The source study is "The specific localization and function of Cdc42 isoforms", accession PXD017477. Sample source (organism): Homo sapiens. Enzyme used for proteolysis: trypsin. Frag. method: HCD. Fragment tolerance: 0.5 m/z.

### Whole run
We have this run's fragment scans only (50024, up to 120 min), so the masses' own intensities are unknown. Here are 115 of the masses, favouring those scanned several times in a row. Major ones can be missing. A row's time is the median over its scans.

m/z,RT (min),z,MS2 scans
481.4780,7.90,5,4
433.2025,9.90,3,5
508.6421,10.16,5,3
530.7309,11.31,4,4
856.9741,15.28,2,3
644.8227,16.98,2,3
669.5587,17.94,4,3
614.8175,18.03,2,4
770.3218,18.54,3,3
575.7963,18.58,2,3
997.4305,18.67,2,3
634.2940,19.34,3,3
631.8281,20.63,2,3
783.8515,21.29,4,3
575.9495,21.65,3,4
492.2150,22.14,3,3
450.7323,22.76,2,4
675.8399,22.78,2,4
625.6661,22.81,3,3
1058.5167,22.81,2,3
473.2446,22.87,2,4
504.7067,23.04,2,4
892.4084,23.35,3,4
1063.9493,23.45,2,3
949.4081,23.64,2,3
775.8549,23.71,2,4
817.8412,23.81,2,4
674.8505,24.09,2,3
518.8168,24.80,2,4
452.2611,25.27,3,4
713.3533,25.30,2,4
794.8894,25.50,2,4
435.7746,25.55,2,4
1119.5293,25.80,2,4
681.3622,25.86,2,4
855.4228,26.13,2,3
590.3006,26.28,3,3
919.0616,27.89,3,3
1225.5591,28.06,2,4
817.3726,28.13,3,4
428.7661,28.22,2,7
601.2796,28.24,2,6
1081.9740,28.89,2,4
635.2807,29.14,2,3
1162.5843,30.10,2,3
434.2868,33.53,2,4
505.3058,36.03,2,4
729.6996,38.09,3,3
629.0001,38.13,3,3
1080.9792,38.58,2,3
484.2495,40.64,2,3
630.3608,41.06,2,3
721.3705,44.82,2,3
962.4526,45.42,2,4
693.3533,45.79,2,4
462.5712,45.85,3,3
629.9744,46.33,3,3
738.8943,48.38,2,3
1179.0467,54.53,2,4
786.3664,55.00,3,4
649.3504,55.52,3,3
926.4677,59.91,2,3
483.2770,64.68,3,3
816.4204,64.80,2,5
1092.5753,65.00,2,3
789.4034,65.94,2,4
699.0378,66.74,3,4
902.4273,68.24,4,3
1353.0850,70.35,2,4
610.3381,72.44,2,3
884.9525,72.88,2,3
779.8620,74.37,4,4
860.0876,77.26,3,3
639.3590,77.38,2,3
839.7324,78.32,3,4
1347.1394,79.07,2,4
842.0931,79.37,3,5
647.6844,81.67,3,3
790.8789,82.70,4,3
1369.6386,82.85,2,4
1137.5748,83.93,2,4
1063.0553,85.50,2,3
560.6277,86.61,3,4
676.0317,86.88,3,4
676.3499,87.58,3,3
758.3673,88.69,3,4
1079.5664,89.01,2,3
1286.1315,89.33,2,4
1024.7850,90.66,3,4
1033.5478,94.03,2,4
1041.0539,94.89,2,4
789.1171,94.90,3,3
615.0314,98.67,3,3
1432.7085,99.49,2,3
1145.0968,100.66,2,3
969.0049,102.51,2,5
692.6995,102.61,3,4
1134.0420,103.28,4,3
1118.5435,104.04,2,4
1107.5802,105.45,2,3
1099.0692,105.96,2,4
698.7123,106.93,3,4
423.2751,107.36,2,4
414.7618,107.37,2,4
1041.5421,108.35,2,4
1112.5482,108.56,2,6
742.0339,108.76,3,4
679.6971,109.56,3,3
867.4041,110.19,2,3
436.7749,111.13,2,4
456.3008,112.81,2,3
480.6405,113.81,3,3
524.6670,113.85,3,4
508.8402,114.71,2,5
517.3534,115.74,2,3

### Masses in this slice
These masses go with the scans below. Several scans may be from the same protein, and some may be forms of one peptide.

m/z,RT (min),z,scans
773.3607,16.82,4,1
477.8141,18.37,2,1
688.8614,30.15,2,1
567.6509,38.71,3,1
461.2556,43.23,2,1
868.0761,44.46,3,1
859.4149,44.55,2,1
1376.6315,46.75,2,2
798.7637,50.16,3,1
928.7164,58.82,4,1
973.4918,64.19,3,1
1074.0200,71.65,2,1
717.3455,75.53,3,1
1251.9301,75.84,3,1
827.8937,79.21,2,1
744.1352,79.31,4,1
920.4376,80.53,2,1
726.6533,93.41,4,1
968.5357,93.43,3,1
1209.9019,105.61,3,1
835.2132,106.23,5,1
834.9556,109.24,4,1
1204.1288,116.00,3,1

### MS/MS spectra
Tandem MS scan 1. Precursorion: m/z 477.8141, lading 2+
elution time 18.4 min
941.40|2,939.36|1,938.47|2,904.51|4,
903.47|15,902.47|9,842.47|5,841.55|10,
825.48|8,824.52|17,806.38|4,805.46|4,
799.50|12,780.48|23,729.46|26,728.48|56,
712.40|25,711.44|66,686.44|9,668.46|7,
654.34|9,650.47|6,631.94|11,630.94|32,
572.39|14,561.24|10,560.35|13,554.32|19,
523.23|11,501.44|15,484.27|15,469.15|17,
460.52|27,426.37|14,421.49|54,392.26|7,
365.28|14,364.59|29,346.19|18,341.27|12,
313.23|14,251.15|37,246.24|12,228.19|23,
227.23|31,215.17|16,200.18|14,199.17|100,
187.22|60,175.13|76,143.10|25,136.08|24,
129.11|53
Annotated peaks: y1 (175.13), a2 (199.17), b2 (227.23), y4++ (251.15), y2-H2O or a4 (313.23), b4 (341.27), y8++ (421.49), a5 (426.37), y4 (501.44), y7-NH3 (711.44), y7-NH3 isotope (712.40), y7 (728.48), y7 isotope (729.46), b8 (780.48), y8-NH3 (824.52), y8-NH3 isotope (825.48), y8 (841.55), y8 isotope (842.47)
Candidate sequences:
1. LLGGLAVRR [75%]
Source protein: Small ribosomal subunit protein uS3 (RPS3, P23396), if the peptide is right

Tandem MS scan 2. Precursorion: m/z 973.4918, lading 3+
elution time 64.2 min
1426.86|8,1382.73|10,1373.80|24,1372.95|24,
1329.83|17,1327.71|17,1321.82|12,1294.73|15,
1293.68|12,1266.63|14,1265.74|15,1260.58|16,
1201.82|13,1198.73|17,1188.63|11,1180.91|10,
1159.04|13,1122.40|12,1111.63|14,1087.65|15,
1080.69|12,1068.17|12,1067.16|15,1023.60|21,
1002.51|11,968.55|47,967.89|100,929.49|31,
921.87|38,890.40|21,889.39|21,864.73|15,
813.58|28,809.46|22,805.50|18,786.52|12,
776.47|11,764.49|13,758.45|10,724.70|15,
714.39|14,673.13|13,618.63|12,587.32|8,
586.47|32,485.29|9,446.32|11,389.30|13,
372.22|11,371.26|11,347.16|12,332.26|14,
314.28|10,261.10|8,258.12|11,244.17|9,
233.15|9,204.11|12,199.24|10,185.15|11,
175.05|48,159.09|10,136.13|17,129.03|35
Annotated peaks: y1-H2O (129.03), y2 (204.11), b2-H2O (258.12), y3-H2O (314.28), y3 (332.26), b3-H2O (371.26), b3-NH3 (372.22), b3 (389.30), b13++ (764.49), y14++ (813.58), y16++ (921.87), prec-H2O+++ (967.89), b17++ or b8-H2O (1002.51), y18++ (1023.60), b20++ (1180.91), y21++ (1201.82), y11 (1260.58), y22++ or a11 (1265.74), b11 (1293.68)
Candidate sequences:
1. KFIQENIFGICPHMTEDNKDLIQGK [90%]
Source protein: Protein disulfide-isomerase A3 (PDIA3, P30101)

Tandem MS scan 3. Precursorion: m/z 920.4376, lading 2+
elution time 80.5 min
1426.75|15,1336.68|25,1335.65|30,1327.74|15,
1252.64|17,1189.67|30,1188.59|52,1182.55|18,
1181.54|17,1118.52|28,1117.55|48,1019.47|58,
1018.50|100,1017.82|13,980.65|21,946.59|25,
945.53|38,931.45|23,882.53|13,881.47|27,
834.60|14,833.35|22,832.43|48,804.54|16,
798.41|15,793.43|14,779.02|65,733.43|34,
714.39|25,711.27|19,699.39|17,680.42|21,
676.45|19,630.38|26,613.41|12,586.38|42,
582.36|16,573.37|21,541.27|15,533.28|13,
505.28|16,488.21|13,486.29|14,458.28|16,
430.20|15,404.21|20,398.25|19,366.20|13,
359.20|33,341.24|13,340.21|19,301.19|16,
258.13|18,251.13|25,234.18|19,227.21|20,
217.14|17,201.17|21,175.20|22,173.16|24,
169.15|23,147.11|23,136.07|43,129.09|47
Annotated peaks: b2 (173.16), y1 (175.20), b4-H2O (340.21), y4 (404.21), b5-NH3 (488.21), b5 (505.28), y5 (533.28), y6 (630.38), y7 (733.43), y8 (832.43), y8 isotope (833.35), y16++ (834.60), y9 (931.45), y10 (1018.50), y10 isotope (1019.47), y11 (1117.55), y11 isotope (1118.52), a12 (1182.55), y12 (1188.59), y12 isotope (1189.67), y13 (1335.65), y13 isotope (1336.68)
Candidate sequences:
1. GDGQFFAVSVVCPETGAR [90%]
Source protein: Elongator complex protein 1 (ELP1, O95163)

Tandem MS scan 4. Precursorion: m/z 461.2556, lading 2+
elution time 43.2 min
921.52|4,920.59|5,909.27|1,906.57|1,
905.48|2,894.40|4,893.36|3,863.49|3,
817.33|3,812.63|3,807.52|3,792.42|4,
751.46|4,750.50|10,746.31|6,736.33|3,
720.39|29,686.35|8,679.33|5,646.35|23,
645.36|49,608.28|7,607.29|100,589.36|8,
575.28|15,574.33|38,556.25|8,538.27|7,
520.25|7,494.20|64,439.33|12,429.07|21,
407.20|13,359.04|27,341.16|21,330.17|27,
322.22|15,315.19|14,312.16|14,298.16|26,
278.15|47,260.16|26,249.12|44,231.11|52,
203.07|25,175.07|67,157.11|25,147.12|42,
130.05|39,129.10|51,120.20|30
Annotated peaks: y1-H2O (129.10), y1 (147.12), y2 (260.16), b3-NH3 (298.16), b3 (315.19), y3 (407.20), y4 (494.20), y5-H2O (589.36), y5 (607.29), y5 isotope (608.28), y6 (720.39), y7 (807.52)
Candidate sequences:
1. NSLISM(ox)LK [95%]
Source protein: P2Y purinoceptor 12 (P2RY12, Q9H244)

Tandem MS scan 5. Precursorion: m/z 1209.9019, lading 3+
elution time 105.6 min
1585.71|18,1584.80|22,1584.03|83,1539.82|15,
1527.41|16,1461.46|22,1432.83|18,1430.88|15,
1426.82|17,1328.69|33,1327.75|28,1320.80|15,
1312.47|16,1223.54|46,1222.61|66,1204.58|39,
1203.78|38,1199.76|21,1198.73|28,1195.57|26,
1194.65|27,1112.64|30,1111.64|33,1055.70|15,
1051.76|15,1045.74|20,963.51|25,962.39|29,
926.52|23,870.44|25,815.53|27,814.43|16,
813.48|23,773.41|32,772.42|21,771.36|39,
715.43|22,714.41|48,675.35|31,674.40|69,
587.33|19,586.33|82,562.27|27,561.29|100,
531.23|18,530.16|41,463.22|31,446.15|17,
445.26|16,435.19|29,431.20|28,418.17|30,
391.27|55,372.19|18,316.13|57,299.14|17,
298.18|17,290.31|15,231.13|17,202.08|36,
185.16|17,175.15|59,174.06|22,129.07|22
Annotated peaks: a2 (174.06), y1 (175.15), b2 (202.08), a3 (231.13), b4-H2O (298.18), b4 (316.13), y3 (391.27), a5 (435.19), b5-H2O (445.26), b5-NH3 (446.15), b5 (463.22), b10++ (530.16), y5 (561.29), y5 isotope (562.27), y6 (674.40), y6 isotope (675.35), y7 (773.41), b8 (815.53), b9 (962.39), a11 or y22-H2O++ (1194.65), y22++ (1203.78), b11 (1222.61), b11 isotope (1223.54), b24++ (1312.47)
Candidate sequences:
1. NSGGFPVRFPYPCTQT[-18.0106]ELAM[+15.9949]IGEEECVLGLTDR [10%]
2. NSGGFPVRFPYPCT[-18.0106]QTELAM[+15.9949]IGEEECVLGLTDR [10%]
3. NSGGFPVRFPYPCTQTE[-18.0106]LAM[+15.9949]IGEEECVLGLTDR [10%]
Too few site-determining ions to place the modification firmly.
Source protein: Elongator complex protein 1 (ELP1, O95163), if the peptide is right

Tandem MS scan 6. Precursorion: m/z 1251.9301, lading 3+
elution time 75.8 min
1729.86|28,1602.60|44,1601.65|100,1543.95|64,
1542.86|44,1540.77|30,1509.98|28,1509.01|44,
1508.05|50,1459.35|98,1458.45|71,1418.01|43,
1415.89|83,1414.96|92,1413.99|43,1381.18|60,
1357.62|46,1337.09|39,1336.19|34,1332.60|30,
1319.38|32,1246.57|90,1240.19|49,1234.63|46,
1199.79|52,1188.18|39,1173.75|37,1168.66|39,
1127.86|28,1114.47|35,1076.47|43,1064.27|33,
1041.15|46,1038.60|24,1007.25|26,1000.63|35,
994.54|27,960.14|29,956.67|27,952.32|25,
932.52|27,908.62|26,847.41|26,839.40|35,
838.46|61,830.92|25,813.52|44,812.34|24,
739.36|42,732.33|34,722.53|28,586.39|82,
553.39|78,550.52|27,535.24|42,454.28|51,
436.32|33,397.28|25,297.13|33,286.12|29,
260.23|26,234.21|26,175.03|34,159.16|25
Annotated peaks: y1 (175.03), y2-NH3 (286.12), b4 (397.28), b5 (454.28), y10++ (550.52), b6 (553.39), b7 (739.36), b8 (838.46), b8 isotope (839.40), b10 (994.54), y9 (1000.63), y25++ (1337.09), y28++ (1458.45), y29++ (1508.05), b16 (1542.86)
Candidate sequences:
1. GTHTGVWVGVSGSETSEALSRDPETLVGYSMVGCQR via the M+1 peak [90%]
Source protein: Fatty acid synthase (FASN, P49327)

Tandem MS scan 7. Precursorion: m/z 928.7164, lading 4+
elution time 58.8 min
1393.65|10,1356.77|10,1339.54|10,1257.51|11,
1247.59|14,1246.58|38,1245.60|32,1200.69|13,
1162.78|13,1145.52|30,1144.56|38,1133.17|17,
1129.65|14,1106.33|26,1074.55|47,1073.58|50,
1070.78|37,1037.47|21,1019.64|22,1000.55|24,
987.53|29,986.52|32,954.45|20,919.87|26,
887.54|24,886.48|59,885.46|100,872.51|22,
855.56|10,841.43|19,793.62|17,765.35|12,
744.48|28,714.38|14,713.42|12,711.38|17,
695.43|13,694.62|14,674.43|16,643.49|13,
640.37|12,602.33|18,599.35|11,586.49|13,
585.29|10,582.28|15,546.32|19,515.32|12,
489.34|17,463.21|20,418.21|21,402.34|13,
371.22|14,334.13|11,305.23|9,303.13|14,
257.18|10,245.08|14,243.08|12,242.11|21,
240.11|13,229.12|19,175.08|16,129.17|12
Annotated peaks: y1 (175.08), b2 (242.11), b3 (371.22), y3 (402.34), y4 (515.32), b6-H2O (640.37), y5 (643.49), y19+++ (714.38), y6 (744.48), y7-NH3 (855.56), y7 (872.51), b9-H2O (954.45), y8 (1000.55), y19++ (1070.78), a10 (1073.58), a11 (1144.56), y21++ (1162.78), b23++ (1200.69), b24++ (1257.51), b26++ (1356.77)
Candidate sequences:
1. LQELSSKADEASELACPTPKEDGLAQQQTQLNLR [90%]
Source protein: Fatty acid synthase (FASN, P49327)

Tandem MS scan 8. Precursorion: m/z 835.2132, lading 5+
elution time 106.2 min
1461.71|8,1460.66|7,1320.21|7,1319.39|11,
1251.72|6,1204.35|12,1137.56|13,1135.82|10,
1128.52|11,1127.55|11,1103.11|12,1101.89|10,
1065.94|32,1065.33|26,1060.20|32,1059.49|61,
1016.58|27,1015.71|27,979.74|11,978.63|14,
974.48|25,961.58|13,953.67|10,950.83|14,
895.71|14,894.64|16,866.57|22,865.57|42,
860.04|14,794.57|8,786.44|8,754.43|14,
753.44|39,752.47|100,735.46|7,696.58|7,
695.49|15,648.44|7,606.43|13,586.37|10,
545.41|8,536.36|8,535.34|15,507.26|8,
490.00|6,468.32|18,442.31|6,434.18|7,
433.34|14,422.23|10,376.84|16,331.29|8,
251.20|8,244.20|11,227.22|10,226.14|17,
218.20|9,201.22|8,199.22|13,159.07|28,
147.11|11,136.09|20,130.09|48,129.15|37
Annotated peaks: y1-H2O (129.15), y1-NH3 (130.09), Y immonium (136.09), y1 (147.11), W immonium (159.07), y2-NH3 (201.22), y2 (218.20), b2-H2O (226.14), b2 (244.20), y3 (331.29), y7++ (376.84), y8++ (433.34), y4 (468.32), y9++ (490.00), b11-H2O++ (648.44), y6 (695.49), y6 isotope (696.58), y7-NH3 (735.46), y7 (752.47), y7 isotope (753.44), y8 (865.57), y8 isotope (866.57), y25+++ (953.67), y9-NH3 (961.58), b25+++ (974.48), y9 (978.63), b27+++ (1065.33), b28+++ (1103.11), b10 (1127.55), y20++ (1135.82), y31+++ (1204.35), y11 (1251.72), b22++ (1319.39), b12 (1460.66)
Candidate sequences:
1. DKGNFYEASDWFKEALQINQDHPDAWSLIGNLHLAK via the M+1 peak [85%]
Source protein: RNA polymerase-associated protein CTR9 homolog (CTR9, Q6PD62)

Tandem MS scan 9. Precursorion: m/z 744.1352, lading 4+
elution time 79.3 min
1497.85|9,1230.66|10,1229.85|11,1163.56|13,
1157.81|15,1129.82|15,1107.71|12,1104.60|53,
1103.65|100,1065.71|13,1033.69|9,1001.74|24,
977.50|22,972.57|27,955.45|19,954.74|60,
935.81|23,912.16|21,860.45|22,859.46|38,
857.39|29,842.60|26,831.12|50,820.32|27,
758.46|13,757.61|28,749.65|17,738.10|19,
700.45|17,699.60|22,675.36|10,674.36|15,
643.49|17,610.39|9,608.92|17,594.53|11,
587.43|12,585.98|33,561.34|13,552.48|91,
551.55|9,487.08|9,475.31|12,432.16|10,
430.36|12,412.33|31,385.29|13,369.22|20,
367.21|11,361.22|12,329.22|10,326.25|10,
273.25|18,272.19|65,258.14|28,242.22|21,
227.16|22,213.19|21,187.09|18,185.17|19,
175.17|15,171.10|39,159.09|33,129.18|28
Annotated peaks: y1-H2O (129.18), b2 (159.09), b4-H2O (329.22), y3 (367.21), y8++ (430.36), b5-H2O (432.16), y9++ or y4-NH3 (487.08), y5 (561.34), y6 (674.36), y8 (859.46), y8 isotope (860.45), y17++ (912.16), y9-NH3 (955.45), y9 (972.57), b19++ (1001.74), y19++ (1033.69), y21++ (1157.81)
Candidate sequences:
1. ASSTCPLTFENVKVPEANILGQIGHGYK [90%]
Source protein: Short/branched chain specific acyl-CoA dehydrogenase, mitochondrial (ACADSB, P45954)

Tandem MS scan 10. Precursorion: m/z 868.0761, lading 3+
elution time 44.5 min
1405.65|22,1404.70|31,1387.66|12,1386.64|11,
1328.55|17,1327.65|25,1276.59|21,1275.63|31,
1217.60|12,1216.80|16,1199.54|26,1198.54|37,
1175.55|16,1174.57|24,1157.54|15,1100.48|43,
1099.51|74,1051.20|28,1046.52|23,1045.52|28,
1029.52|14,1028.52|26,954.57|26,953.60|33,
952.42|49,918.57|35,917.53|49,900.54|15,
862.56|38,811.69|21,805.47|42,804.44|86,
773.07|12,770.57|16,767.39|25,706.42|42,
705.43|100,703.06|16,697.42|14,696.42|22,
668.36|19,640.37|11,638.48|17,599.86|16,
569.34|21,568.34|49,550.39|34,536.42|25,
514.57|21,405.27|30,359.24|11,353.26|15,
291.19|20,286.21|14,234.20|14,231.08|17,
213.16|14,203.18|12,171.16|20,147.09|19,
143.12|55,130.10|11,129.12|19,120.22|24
Annotated peaks: F immonium (120.22), y1-H2O (129.12), a2 (143.12), y1 (147.09), b2 (171.16), y4++ (203.18), y2 (234.20), b3 (286.21), y3 (291.19), y6++ (353.26), y4 (405.27), b11++ (550.39), y5 (568.34), y5 isotope (569.34), b12++ (599.86), y11++ (638.48), a7 (668.36), b7 (696.42), y12++ (703.06), y6 (705.43), y6 isotope (706.42), b8 (767.39), b15-H2O++ (770.57), y21+++ (773.07), y7 (804.44), y7 isotope (805.47), y22+++ (811.69), y8 (917.53), b10 (952.42), b10 isotope (953.60), y9-NH3 (1028.52), y9-NH3 isotope (1029.52), y9 (1045.52), y9 isotope (1046.52), y19++ (1051.20), b11 or b20++ (1099.51), y10-NH3 (1157.54), y10 (1174.57), y10 isotope (1175.55), b12 (1198.54), b12 isotope (1199.54), y22++ (1216.80), y11 (1275.63), y11 isotope (1276.59), b13 (1327.65), b13 isotope (1328.55), y12-NH3 (1387.66), y12 (1404.70), y12 isotope (1405.65)
Candidate sequences:
1. GIDSEGHAANFVETEQIVHYNGSK [99%]
Source protein: Phosphatidylinositol-3-phosphatase SAC1 (SACM1L, Q9NTJ5)

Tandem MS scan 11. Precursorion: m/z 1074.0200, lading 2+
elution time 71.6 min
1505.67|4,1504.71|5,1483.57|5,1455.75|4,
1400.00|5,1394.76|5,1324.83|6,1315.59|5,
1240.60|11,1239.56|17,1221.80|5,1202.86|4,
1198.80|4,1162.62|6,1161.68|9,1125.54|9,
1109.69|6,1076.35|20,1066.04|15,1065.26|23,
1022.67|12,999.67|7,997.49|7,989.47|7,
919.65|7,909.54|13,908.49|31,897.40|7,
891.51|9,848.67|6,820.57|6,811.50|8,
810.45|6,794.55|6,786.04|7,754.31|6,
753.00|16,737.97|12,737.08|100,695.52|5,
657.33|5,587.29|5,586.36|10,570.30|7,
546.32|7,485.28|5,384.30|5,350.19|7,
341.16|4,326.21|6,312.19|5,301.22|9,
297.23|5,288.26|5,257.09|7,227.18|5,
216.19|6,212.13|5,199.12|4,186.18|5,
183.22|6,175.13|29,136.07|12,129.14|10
Annotated peaks: Y immonium (136.07), y1 (175.13), y2 (288.26), b3 (350.19), y5 (570.30), y13++ (737.08), y7 (754.31), y8 (811.50), y9-NH3 (891.51), y9 (908.49), y9 isotope (909.54), y10 (1022.67), prec-H2O++ (1065.26), b9 (1125.54), y11-NH3 (1161.68), y11-NH3 isotope (1162.62), b10 (1239.56), b10 isotope (1240.60), y13-NH3 (1455.75)
Candidate sequences:
1. (ac)-SYGPLDMYRNPGPSGPQLR [99%]
Source protein: Syntaxin-12 (STX12, Q86Y82)

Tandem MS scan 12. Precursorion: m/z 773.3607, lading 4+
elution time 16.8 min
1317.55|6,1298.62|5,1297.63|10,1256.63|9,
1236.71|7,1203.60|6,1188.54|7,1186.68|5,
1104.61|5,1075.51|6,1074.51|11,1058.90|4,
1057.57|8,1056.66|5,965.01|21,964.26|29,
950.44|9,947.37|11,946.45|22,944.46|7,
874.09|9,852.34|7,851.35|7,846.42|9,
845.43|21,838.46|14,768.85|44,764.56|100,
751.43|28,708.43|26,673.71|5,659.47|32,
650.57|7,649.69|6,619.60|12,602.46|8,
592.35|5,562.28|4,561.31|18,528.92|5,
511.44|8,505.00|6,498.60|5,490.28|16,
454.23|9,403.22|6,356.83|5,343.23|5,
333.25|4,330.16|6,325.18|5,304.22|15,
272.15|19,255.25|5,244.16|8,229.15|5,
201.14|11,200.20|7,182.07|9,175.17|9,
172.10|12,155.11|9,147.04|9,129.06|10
Annotated peaks: y1 (175.17), b3++ (201.14), y2-NH3 (255.25), y2 (272.15), y3 (403.22), y4 (490.28), y5 (561.31), y5 isotope (562.28), y10++ (602.46), y11++ (659.47), y6 (708.43), y13-H2O++ or b13-NH3++ (764.56), prec-H2O++++ (768.85), y7 (845.43), y7 isotope (846.42), b7-H2O (852.34), y8 (946.45), y8 isotope (947.37), y9-NH3 (1057.57), y9 (1074.51), y9 isotope (1075.51), y10 (1203.60), b11-H2O (1297.63), y11 (1317.55)
Candidate sequences:
1. DERQEDPYGPQTKEVNEQTHFASMPR via the M+1 peak [95%]
Source protein: NF-kappa-B-repressing factor (NKRF, O15226)

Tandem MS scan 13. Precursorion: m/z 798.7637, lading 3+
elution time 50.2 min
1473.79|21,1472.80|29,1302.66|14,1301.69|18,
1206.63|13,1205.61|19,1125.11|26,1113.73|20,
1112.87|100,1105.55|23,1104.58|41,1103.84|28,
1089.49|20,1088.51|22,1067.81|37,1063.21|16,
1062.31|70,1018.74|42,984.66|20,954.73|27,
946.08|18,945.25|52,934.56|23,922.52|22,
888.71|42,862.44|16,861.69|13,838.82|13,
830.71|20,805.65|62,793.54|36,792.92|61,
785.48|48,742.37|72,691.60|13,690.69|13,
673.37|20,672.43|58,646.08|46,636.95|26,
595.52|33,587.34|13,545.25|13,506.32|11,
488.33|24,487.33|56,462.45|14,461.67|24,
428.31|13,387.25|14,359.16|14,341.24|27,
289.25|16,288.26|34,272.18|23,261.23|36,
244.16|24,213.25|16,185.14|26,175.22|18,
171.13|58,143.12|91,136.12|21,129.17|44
Annotated peaks: y1-H2O (129.17), a2 (143.12), b2 (171.13), y2 (261.23), b3 (272.18), b4-H2O (341.24), b4 (359.16), y4 (487.33), y4 isotope (488.33), b5 (506.32), y11++ (595.52), y12-H2O++ or b18+++ (636.95), y12++ (646.08), y6 (672.43), y6 isotope (673.37), y20+++ (742.37), y7 (785.48), prec-H2O+++ (792.92), b15++ (805.65), y15++ (838.82), b16++ (862.44), y16++ (888.71), y8 (922.52), y17++ (945.25), b18++ (954.73), y18++ (1018.74), y19++ (1062.31), b20++ (1067.81), y20-H2O++ (1103.84), b10 (1104.58), b10 isotope (1105.55), y20++ (1112.87), b11 (1205.61), b11 isotope (1206.63), b14 (1472.80), b14 isotope (1473.79)
Candidate sequences:
1. GITSFLVDRDTPGLHIGKPENK [99%]
Source protein: Short/branched chain specific acyl-CoA dehydrogenase, mitochondrial (ACADSB, P45954)

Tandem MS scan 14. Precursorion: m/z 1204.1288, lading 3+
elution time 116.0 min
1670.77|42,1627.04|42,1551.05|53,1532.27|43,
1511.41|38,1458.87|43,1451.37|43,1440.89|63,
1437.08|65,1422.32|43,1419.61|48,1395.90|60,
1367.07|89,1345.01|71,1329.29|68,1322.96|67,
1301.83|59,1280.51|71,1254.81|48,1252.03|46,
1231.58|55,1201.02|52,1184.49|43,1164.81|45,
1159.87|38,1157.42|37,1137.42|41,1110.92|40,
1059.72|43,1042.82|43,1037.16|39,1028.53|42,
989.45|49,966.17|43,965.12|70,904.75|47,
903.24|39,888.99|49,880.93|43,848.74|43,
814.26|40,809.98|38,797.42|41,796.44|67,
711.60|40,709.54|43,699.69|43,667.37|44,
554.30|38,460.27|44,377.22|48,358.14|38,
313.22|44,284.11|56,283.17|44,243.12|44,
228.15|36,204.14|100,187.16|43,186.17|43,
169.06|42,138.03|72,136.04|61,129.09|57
Annotated peaks: -
Candidate sequences: not identified

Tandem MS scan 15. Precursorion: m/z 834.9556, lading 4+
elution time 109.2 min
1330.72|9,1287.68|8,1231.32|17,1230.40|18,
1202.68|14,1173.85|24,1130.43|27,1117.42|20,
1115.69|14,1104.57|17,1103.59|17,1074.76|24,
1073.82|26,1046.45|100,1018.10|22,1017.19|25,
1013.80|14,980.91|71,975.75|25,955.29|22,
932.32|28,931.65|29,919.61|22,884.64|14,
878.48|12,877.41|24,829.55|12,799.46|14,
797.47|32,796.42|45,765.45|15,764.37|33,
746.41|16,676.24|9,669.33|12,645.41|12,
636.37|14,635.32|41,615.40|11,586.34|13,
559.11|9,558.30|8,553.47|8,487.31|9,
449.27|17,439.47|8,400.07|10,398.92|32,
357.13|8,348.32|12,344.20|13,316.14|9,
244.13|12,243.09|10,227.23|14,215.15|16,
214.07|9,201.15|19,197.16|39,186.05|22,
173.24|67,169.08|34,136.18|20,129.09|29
Annotated peaks: y1-H2O (129.09), a2 (173.24), y2-H2O (186.05), b2 (201.15), y4 (348.32), y9++ (439.47), y5 (449.27), y7 (635.32), y7 isotope (636.37), y8-H2O (746.41), y8 (764.37), y8 isotope (765.45), y9 (877.41), y9 isotope (878.48), y26+++ (931.65), y27+++ (980.91), y28+++ (1013.80), y11 (1103.59), b20++ (1117.42), b21++ (1173.85), y12 or b10 (1202.68), b22++ (1230.40), a11 (1287.68), y13 (1330.72)
Candidate sequences:
1. SLPVFPFREELLAAIANHQVLIIEGETGSGK via the M+1 peak [65%]
2. SLPVFPFREELLAAIAN(deam)HQVLIIEGETGSGK [15%]
Deamidation and a 13C precursor both add about 1 Da.
Source protein: Pre-mRNA-splicing factor ATP-dependent RNA helicase DHX16 (DHX16, O60231), if the peptide is right

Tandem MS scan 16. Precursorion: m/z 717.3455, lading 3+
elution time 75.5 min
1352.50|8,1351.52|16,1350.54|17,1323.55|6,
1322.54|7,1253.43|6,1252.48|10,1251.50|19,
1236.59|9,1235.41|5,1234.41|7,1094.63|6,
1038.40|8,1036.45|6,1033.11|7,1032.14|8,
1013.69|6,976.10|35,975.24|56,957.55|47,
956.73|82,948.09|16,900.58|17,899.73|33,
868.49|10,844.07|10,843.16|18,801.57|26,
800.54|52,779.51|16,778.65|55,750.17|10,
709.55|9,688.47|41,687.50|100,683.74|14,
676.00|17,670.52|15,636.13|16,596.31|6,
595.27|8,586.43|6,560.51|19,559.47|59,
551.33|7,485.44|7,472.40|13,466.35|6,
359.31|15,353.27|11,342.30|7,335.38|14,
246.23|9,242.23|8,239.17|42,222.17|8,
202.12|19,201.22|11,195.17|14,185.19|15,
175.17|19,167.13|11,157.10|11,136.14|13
Annotated peaks: -
Candidate sequences: unknown

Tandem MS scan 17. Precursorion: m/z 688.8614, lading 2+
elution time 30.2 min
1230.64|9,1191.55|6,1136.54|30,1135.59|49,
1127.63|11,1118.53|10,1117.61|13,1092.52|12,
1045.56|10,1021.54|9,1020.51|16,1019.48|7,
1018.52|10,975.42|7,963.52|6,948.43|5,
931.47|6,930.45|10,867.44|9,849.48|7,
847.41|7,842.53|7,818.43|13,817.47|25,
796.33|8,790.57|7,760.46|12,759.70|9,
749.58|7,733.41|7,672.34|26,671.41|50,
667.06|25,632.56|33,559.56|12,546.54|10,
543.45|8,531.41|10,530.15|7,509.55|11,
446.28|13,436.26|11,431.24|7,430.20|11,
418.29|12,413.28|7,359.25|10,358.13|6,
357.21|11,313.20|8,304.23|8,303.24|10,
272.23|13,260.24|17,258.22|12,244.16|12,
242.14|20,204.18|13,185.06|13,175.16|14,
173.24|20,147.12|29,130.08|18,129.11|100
Annotated peaks: y1 (175.16), y2 (272.23), y3 or a3 (359.25), y4 (446.28), b4 (543.45), a7 (790.57), y8-NH3 (817.47), b9 (1018.52), b9 isotope (1019.48), y11-NH3 (1230.64)
Candidate sequences:
1. EEKRSTSLSSPR [90%]
Source protein: E3 ubiquitin-protein ligase Topors (TOPORS, Q9NS56)

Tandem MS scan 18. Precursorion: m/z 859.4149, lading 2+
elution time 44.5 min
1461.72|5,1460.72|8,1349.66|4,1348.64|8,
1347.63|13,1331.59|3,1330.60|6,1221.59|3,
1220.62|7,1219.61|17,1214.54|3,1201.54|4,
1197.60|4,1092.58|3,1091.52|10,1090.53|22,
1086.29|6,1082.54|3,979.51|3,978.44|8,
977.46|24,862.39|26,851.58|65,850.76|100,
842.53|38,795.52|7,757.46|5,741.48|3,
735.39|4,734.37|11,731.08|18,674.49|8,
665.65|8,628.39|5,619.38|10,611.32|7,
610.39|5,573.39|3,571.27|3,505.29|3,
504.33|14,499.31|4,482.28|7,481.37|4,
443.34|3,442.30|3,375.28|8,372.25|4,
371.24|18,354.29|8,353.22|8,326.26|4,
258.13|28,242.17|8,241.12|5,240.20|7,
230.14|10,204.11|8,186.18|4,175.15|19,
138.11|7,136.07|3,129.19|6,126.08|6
Annotated peaks: Y immonium (136.07), y1 (175.15), a2 (230.14), b2-H2O (240.20), b2 (258.13), b3-H2O (353.22), b3-NH3 (354.29), b3 (371.24), b3 isotope (372.25), b4-H2O (481.37), b4-NH3 (482.28), b4 (499.31), b5-NH3 (610.39), y11++ (674.49), y12++ (731.08), y13++ (795.52), prec-H2O++ (850.76), y9 (1091.52), y9 isotope (1092.58), y10-H2O (1201.54), y10 (1219.61), y10 isotope (1220.62), y11-NH3 (1330.60), y11-NH3 isotope (1331.59), y11 (1347.63), y11 isotope (1348.64), y12 (1460.72), y12 isotope (1461.72)
Candidate sequences:
1. KELQKSDYMEYAGR [90%]
Source protein: UDP-N-acetylglucosamine transferase subunit ALG13 (ALG13, Q9NP73)

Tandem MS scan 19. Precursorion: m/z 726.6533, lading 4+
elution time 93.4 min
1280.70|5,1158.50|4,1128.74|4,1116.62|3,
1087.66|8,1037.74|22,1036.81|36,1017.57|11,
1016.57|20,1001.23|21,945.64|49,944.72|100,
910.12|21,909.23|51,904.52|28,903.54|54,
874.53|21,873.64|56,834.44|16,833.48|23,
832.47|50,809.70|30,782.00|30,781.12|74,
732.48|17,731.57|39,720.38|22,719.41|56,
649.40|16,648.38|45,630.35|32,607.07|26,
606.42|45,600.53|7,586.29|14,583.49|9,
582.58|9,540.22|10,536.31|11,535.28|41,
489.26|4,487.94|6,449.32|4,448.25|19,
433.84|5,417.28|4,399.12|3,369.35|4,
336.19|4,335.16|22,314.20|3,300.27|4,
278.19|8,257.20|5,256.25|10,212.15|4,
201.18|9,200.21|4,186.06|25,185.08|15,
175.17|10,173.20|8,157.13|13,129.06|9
Annotated peaks: b2++ (129.06), y1-H2O (157.13), y1 (175.17), b2 (256.25), y2 (278.19), y3 (335.16), b8++ (433.84), y4 (448.25), y4 isotope (449.32), y5 (535.28), y5 isotope (536.31), b17+++ (540.22), b19+++ (606.42), b20+++ or y6-H2O (630.35), y6 (648.38), y6 isotope (649.40), y7 (719.41), y7 isotope (720.38), b15++ (731.57), b16++ (781.12), b17++ (809.70), y8 (832.47), y8 isotope (833.48), b18++ (873.64), y9 (903.54), y9 isotope (904.52), b19++ (909.23), b20++ (944.72), b21++ (1001.23), y10 (1016.57), y10 isotope (1017.57), b22++ (1036.81), y11 (1087.66), b10 (1116.62), b24++ (1128.74)
Candidate sequences:
1. VRPGETLLIHSGSGGVGQAAIAIALSLGCR [90%]
Source protein: Fatty acid synthase (FASN, P49327)

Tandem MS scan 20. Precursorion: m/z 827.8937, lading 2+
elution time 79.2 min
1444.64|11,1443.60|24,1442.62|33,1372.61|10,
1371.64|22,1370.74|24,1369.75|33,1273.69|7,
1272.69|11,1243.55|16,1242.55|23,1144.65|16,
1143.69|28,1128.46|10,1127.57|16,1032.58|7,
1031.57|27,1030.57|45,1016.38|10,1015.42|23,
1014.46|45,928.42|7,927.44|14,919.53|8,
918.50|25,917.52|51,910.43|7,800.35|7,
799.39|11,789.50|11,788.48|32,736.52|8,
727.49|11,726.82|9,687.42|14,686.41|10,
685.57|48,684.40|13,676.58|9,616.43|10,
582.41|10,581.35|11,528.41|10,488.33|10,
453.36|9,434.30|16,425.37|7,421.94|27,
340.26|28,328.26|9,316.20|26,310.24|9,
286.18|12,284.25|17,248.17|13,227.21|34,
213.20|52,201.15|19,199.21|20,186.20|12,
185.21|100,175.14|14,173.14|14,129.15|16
Annotated peaks: y1-H2O (129.15), a2 (185.21), b2 (213.20), y2 (248.17), b3 (284.25), y3 (434.30), b5 (528.41), y4 (581.35), y5 (684.40), y6 (799.39), y6 isotope (800.35), y7-NH3 (910.43), y7 (927.44), y7 isotope (928.42), y8 (1014.46), y8 isotope (1015.42), y9 (1127.57), y9 isotope (1128.46), y10 (1242.55), y10 isotope (1243.55), y11 (1371.64), y11 isotope (1372.61), y12 (1442.62), y12 isotope (1443.60)
Candidate sequences:
1. LVAEDLSQDCFWTK [90%]
Source protein: Protein diaphanous homolog 1 (DIAPH1, O60610)

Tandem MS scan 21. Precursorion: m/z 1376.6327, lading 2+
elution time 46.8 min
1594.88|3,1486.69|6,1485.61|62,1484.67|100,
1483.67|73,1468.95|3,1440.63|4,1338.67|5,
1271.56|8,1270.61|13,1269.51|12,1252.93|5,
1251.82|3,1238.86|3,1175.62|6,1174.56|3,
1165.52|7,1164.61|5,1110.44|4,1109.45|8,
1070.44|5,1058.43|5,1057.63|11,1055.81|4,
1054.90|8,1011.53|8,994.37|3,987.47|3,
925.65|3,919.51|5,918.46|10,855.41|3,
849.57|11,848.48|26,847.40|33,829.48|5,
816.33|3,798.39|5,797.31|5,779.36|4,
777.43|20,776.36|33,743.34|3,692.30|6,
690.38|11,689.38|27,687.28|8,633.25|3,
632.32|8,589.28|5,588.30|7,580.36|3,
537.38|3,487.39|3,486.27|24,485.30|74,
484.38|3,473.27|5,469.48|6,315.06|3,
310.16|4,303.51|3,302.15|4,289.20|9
Annotated peaks: -
Candidate sequences: none found

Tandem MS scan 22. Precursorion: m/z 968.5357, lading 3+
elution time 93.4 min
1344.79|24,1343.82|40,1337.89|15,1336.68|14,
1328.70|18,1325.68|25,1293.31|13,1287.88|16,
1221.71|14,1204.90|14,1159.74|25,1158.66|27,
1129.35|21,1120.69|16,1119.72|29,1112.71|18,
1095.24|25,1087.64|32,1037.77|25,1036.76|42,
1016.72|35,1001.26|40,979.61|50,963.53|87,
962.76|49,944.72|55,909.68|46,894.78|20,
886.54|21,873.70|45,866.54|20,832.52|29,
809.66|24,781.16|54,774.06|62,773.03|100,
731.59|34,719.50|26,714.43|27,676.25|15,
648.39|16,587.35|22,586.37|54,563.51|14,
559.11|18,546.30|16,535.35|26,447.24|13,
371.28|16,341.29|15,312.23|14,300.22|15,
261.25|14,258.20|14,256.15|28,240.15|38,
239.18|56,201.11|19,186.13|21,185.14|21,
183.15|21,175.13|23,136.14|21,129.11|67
The same neutral mass as scan 19, at another charge and at about the same time. Shared peaks include scan 19's b22++, y1, y5, y6, y7, y8, y10 and y11.
Annotated peaks: y1 (175.13), b2-NH3 (239.18), b2 (256.15), y5 (535.35), b10++ (559.11), y6 (648.39), y7 (719.50), b15++ (731.59), b16++ (781.16), b17++ (809.66), y8 (832.52), b8 (866.54), b18++ (873.70), y9-NH3 (886.54), y20++ (894.78), b20++ (944.72), prec-H2O+++ (962.76), b9 (979.61), b21++ (1001.26), y10 (1016.72), b22++ (1036.76), y11 (1087.64), b24-H2O++ (1119.72), y12 (1158.66), y12 isotope (1159.74), y14-H2O (1325.68), y14 (1343.82), y14 isotope (1344.79)
Candidate sequences:
1. VRPGETLLIHSGSGGVGQAAIAIALSLGCR [90%]
Source protein: Fatty acid synthase (FASN, P49327)

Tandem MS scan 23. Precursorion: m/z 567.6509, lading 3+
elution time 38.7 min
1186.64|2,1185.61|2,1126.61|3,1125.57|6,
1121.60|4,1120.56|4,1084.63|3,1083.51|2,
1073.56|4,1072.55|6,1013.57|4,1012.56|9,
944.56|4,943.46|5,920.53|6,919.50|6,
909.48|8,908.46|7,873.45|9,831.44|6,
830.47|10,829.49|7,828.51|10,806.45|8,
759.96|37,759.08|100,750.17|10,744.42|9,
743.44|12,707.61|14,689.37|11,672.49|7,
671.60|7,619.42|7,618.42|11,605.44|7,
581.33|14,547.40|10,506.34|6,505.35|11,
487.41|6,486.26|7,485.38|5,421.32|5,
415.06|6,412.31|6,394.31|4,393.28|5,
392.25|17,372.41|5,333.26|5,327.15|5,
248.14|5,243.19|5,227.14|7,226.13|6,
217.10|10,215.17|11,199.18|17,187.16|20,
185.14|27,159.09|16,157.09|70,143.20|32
Annotated peaks: a2 (157.09), b2 (185.14), y2 (248.14), y4 (392.25), y4 isotope (393.28), y5 (505.35), y6 (618.42), y13++ (707.61), y14-H2O++ (750.17), y14++ (759.08), y15-H2O++ (806.45), y8 (828.51), y8 isotope (829.49), b8 (873.45), b10 (1083.51)
Candidate sequences:
1. ALCATRQEPLLIGSTK [90%]
Source protein: Fatty acid synthase (FASN, P49327)

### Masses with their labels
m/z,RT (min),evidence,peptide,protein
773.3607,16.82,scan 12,DERQEDPYGPQTKEVNEQTHFASMPR via the M+1 peak,NKRF
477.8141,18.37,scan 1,LLGGLAVRR (uncertain),"RPS3, if the peptide is right"
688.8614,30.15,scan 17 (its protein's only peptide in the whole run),EEKRSTSLSSPR,TOPORS (rests on one peptide)
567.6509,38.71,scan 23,ALCATRQEPLLIGSTK,FASN
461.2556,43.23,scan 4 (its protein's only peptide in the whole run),NSLISM(ox)LK,P2RY12 (rests on one peptide)
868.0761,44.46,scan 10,GIDSEGHAANFVETEQIVHYNGSK,SACM1L
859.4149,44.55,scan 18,KELQKSDYMEYAGR,ALG13
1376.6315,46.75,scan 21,no label,-
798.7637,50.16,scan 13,GITSFLVDRDTPGLHIGKPENK,ACADSB
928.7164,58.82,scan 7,LQELSSKADEASELACPTPKEDGLAQQQTQLNLR,FASN
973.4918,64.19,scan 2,KFIQENIFGICPHMTEDNKDLIQGK,PDIA3
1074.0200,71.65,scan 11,(ac)-SYGPLDMYRNPGPSGPQLR,STX12
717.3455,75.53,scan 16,no label,-
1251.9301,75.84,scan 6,GTHTGVWVGVSGSETSEALSRDPETLVGYSMVGCQR via the M+1 peak,FASN
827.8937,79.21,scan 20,LVAEDLSQDCFWTK,DIAPH1
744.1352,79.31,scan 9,ASSTCPLTFENVKVPEANILGQIGHGYK,ACADSB
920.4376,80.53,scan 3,GDGQFFAVSVVCPETGAR,ELP1
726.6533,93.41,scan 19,VRPGETLLIHSGSGGVGQAAIAIALSLGCR,FASN
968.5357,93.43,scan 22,VRPGETLLIHSGSGGVGQAAIAIALSLGCR,FASN
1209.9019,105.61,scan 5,NSGGFPVRFPYPCTQT[-18.0106]ELAM[+15.9949]IGEEECVLGLTDR (only a guess),"ELP1, if the peptide is right"
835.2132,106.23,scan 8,DKGNFYEASDWFKEALQINQDHPDAWSLIGNLHLAK via the M+1 peak,CTR9
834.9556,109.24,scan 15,SLPVFPFREELLAAIANHQVLIIEGETGSGK via the M+1 peak (uncertain),"DHX16, if the peptide is right"
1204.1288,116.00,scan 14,no label,-

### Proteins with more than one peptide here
- Scans 6, 7, 19, 22 and 23: 4 peptides of Fatty acid synthase (FASN, P49327). These scans cover residues 102-137, 311-326, 1665-1694 and 2187-2220 of its 2511 residues.
- Scans 9 and 13: 2 peptides of Short/branched chain specific acyl-CoA dehydrogenase, mitochondrial (ACADSB, P45954). These scans cover residues 231-252 and 257-284 of its 432 residues.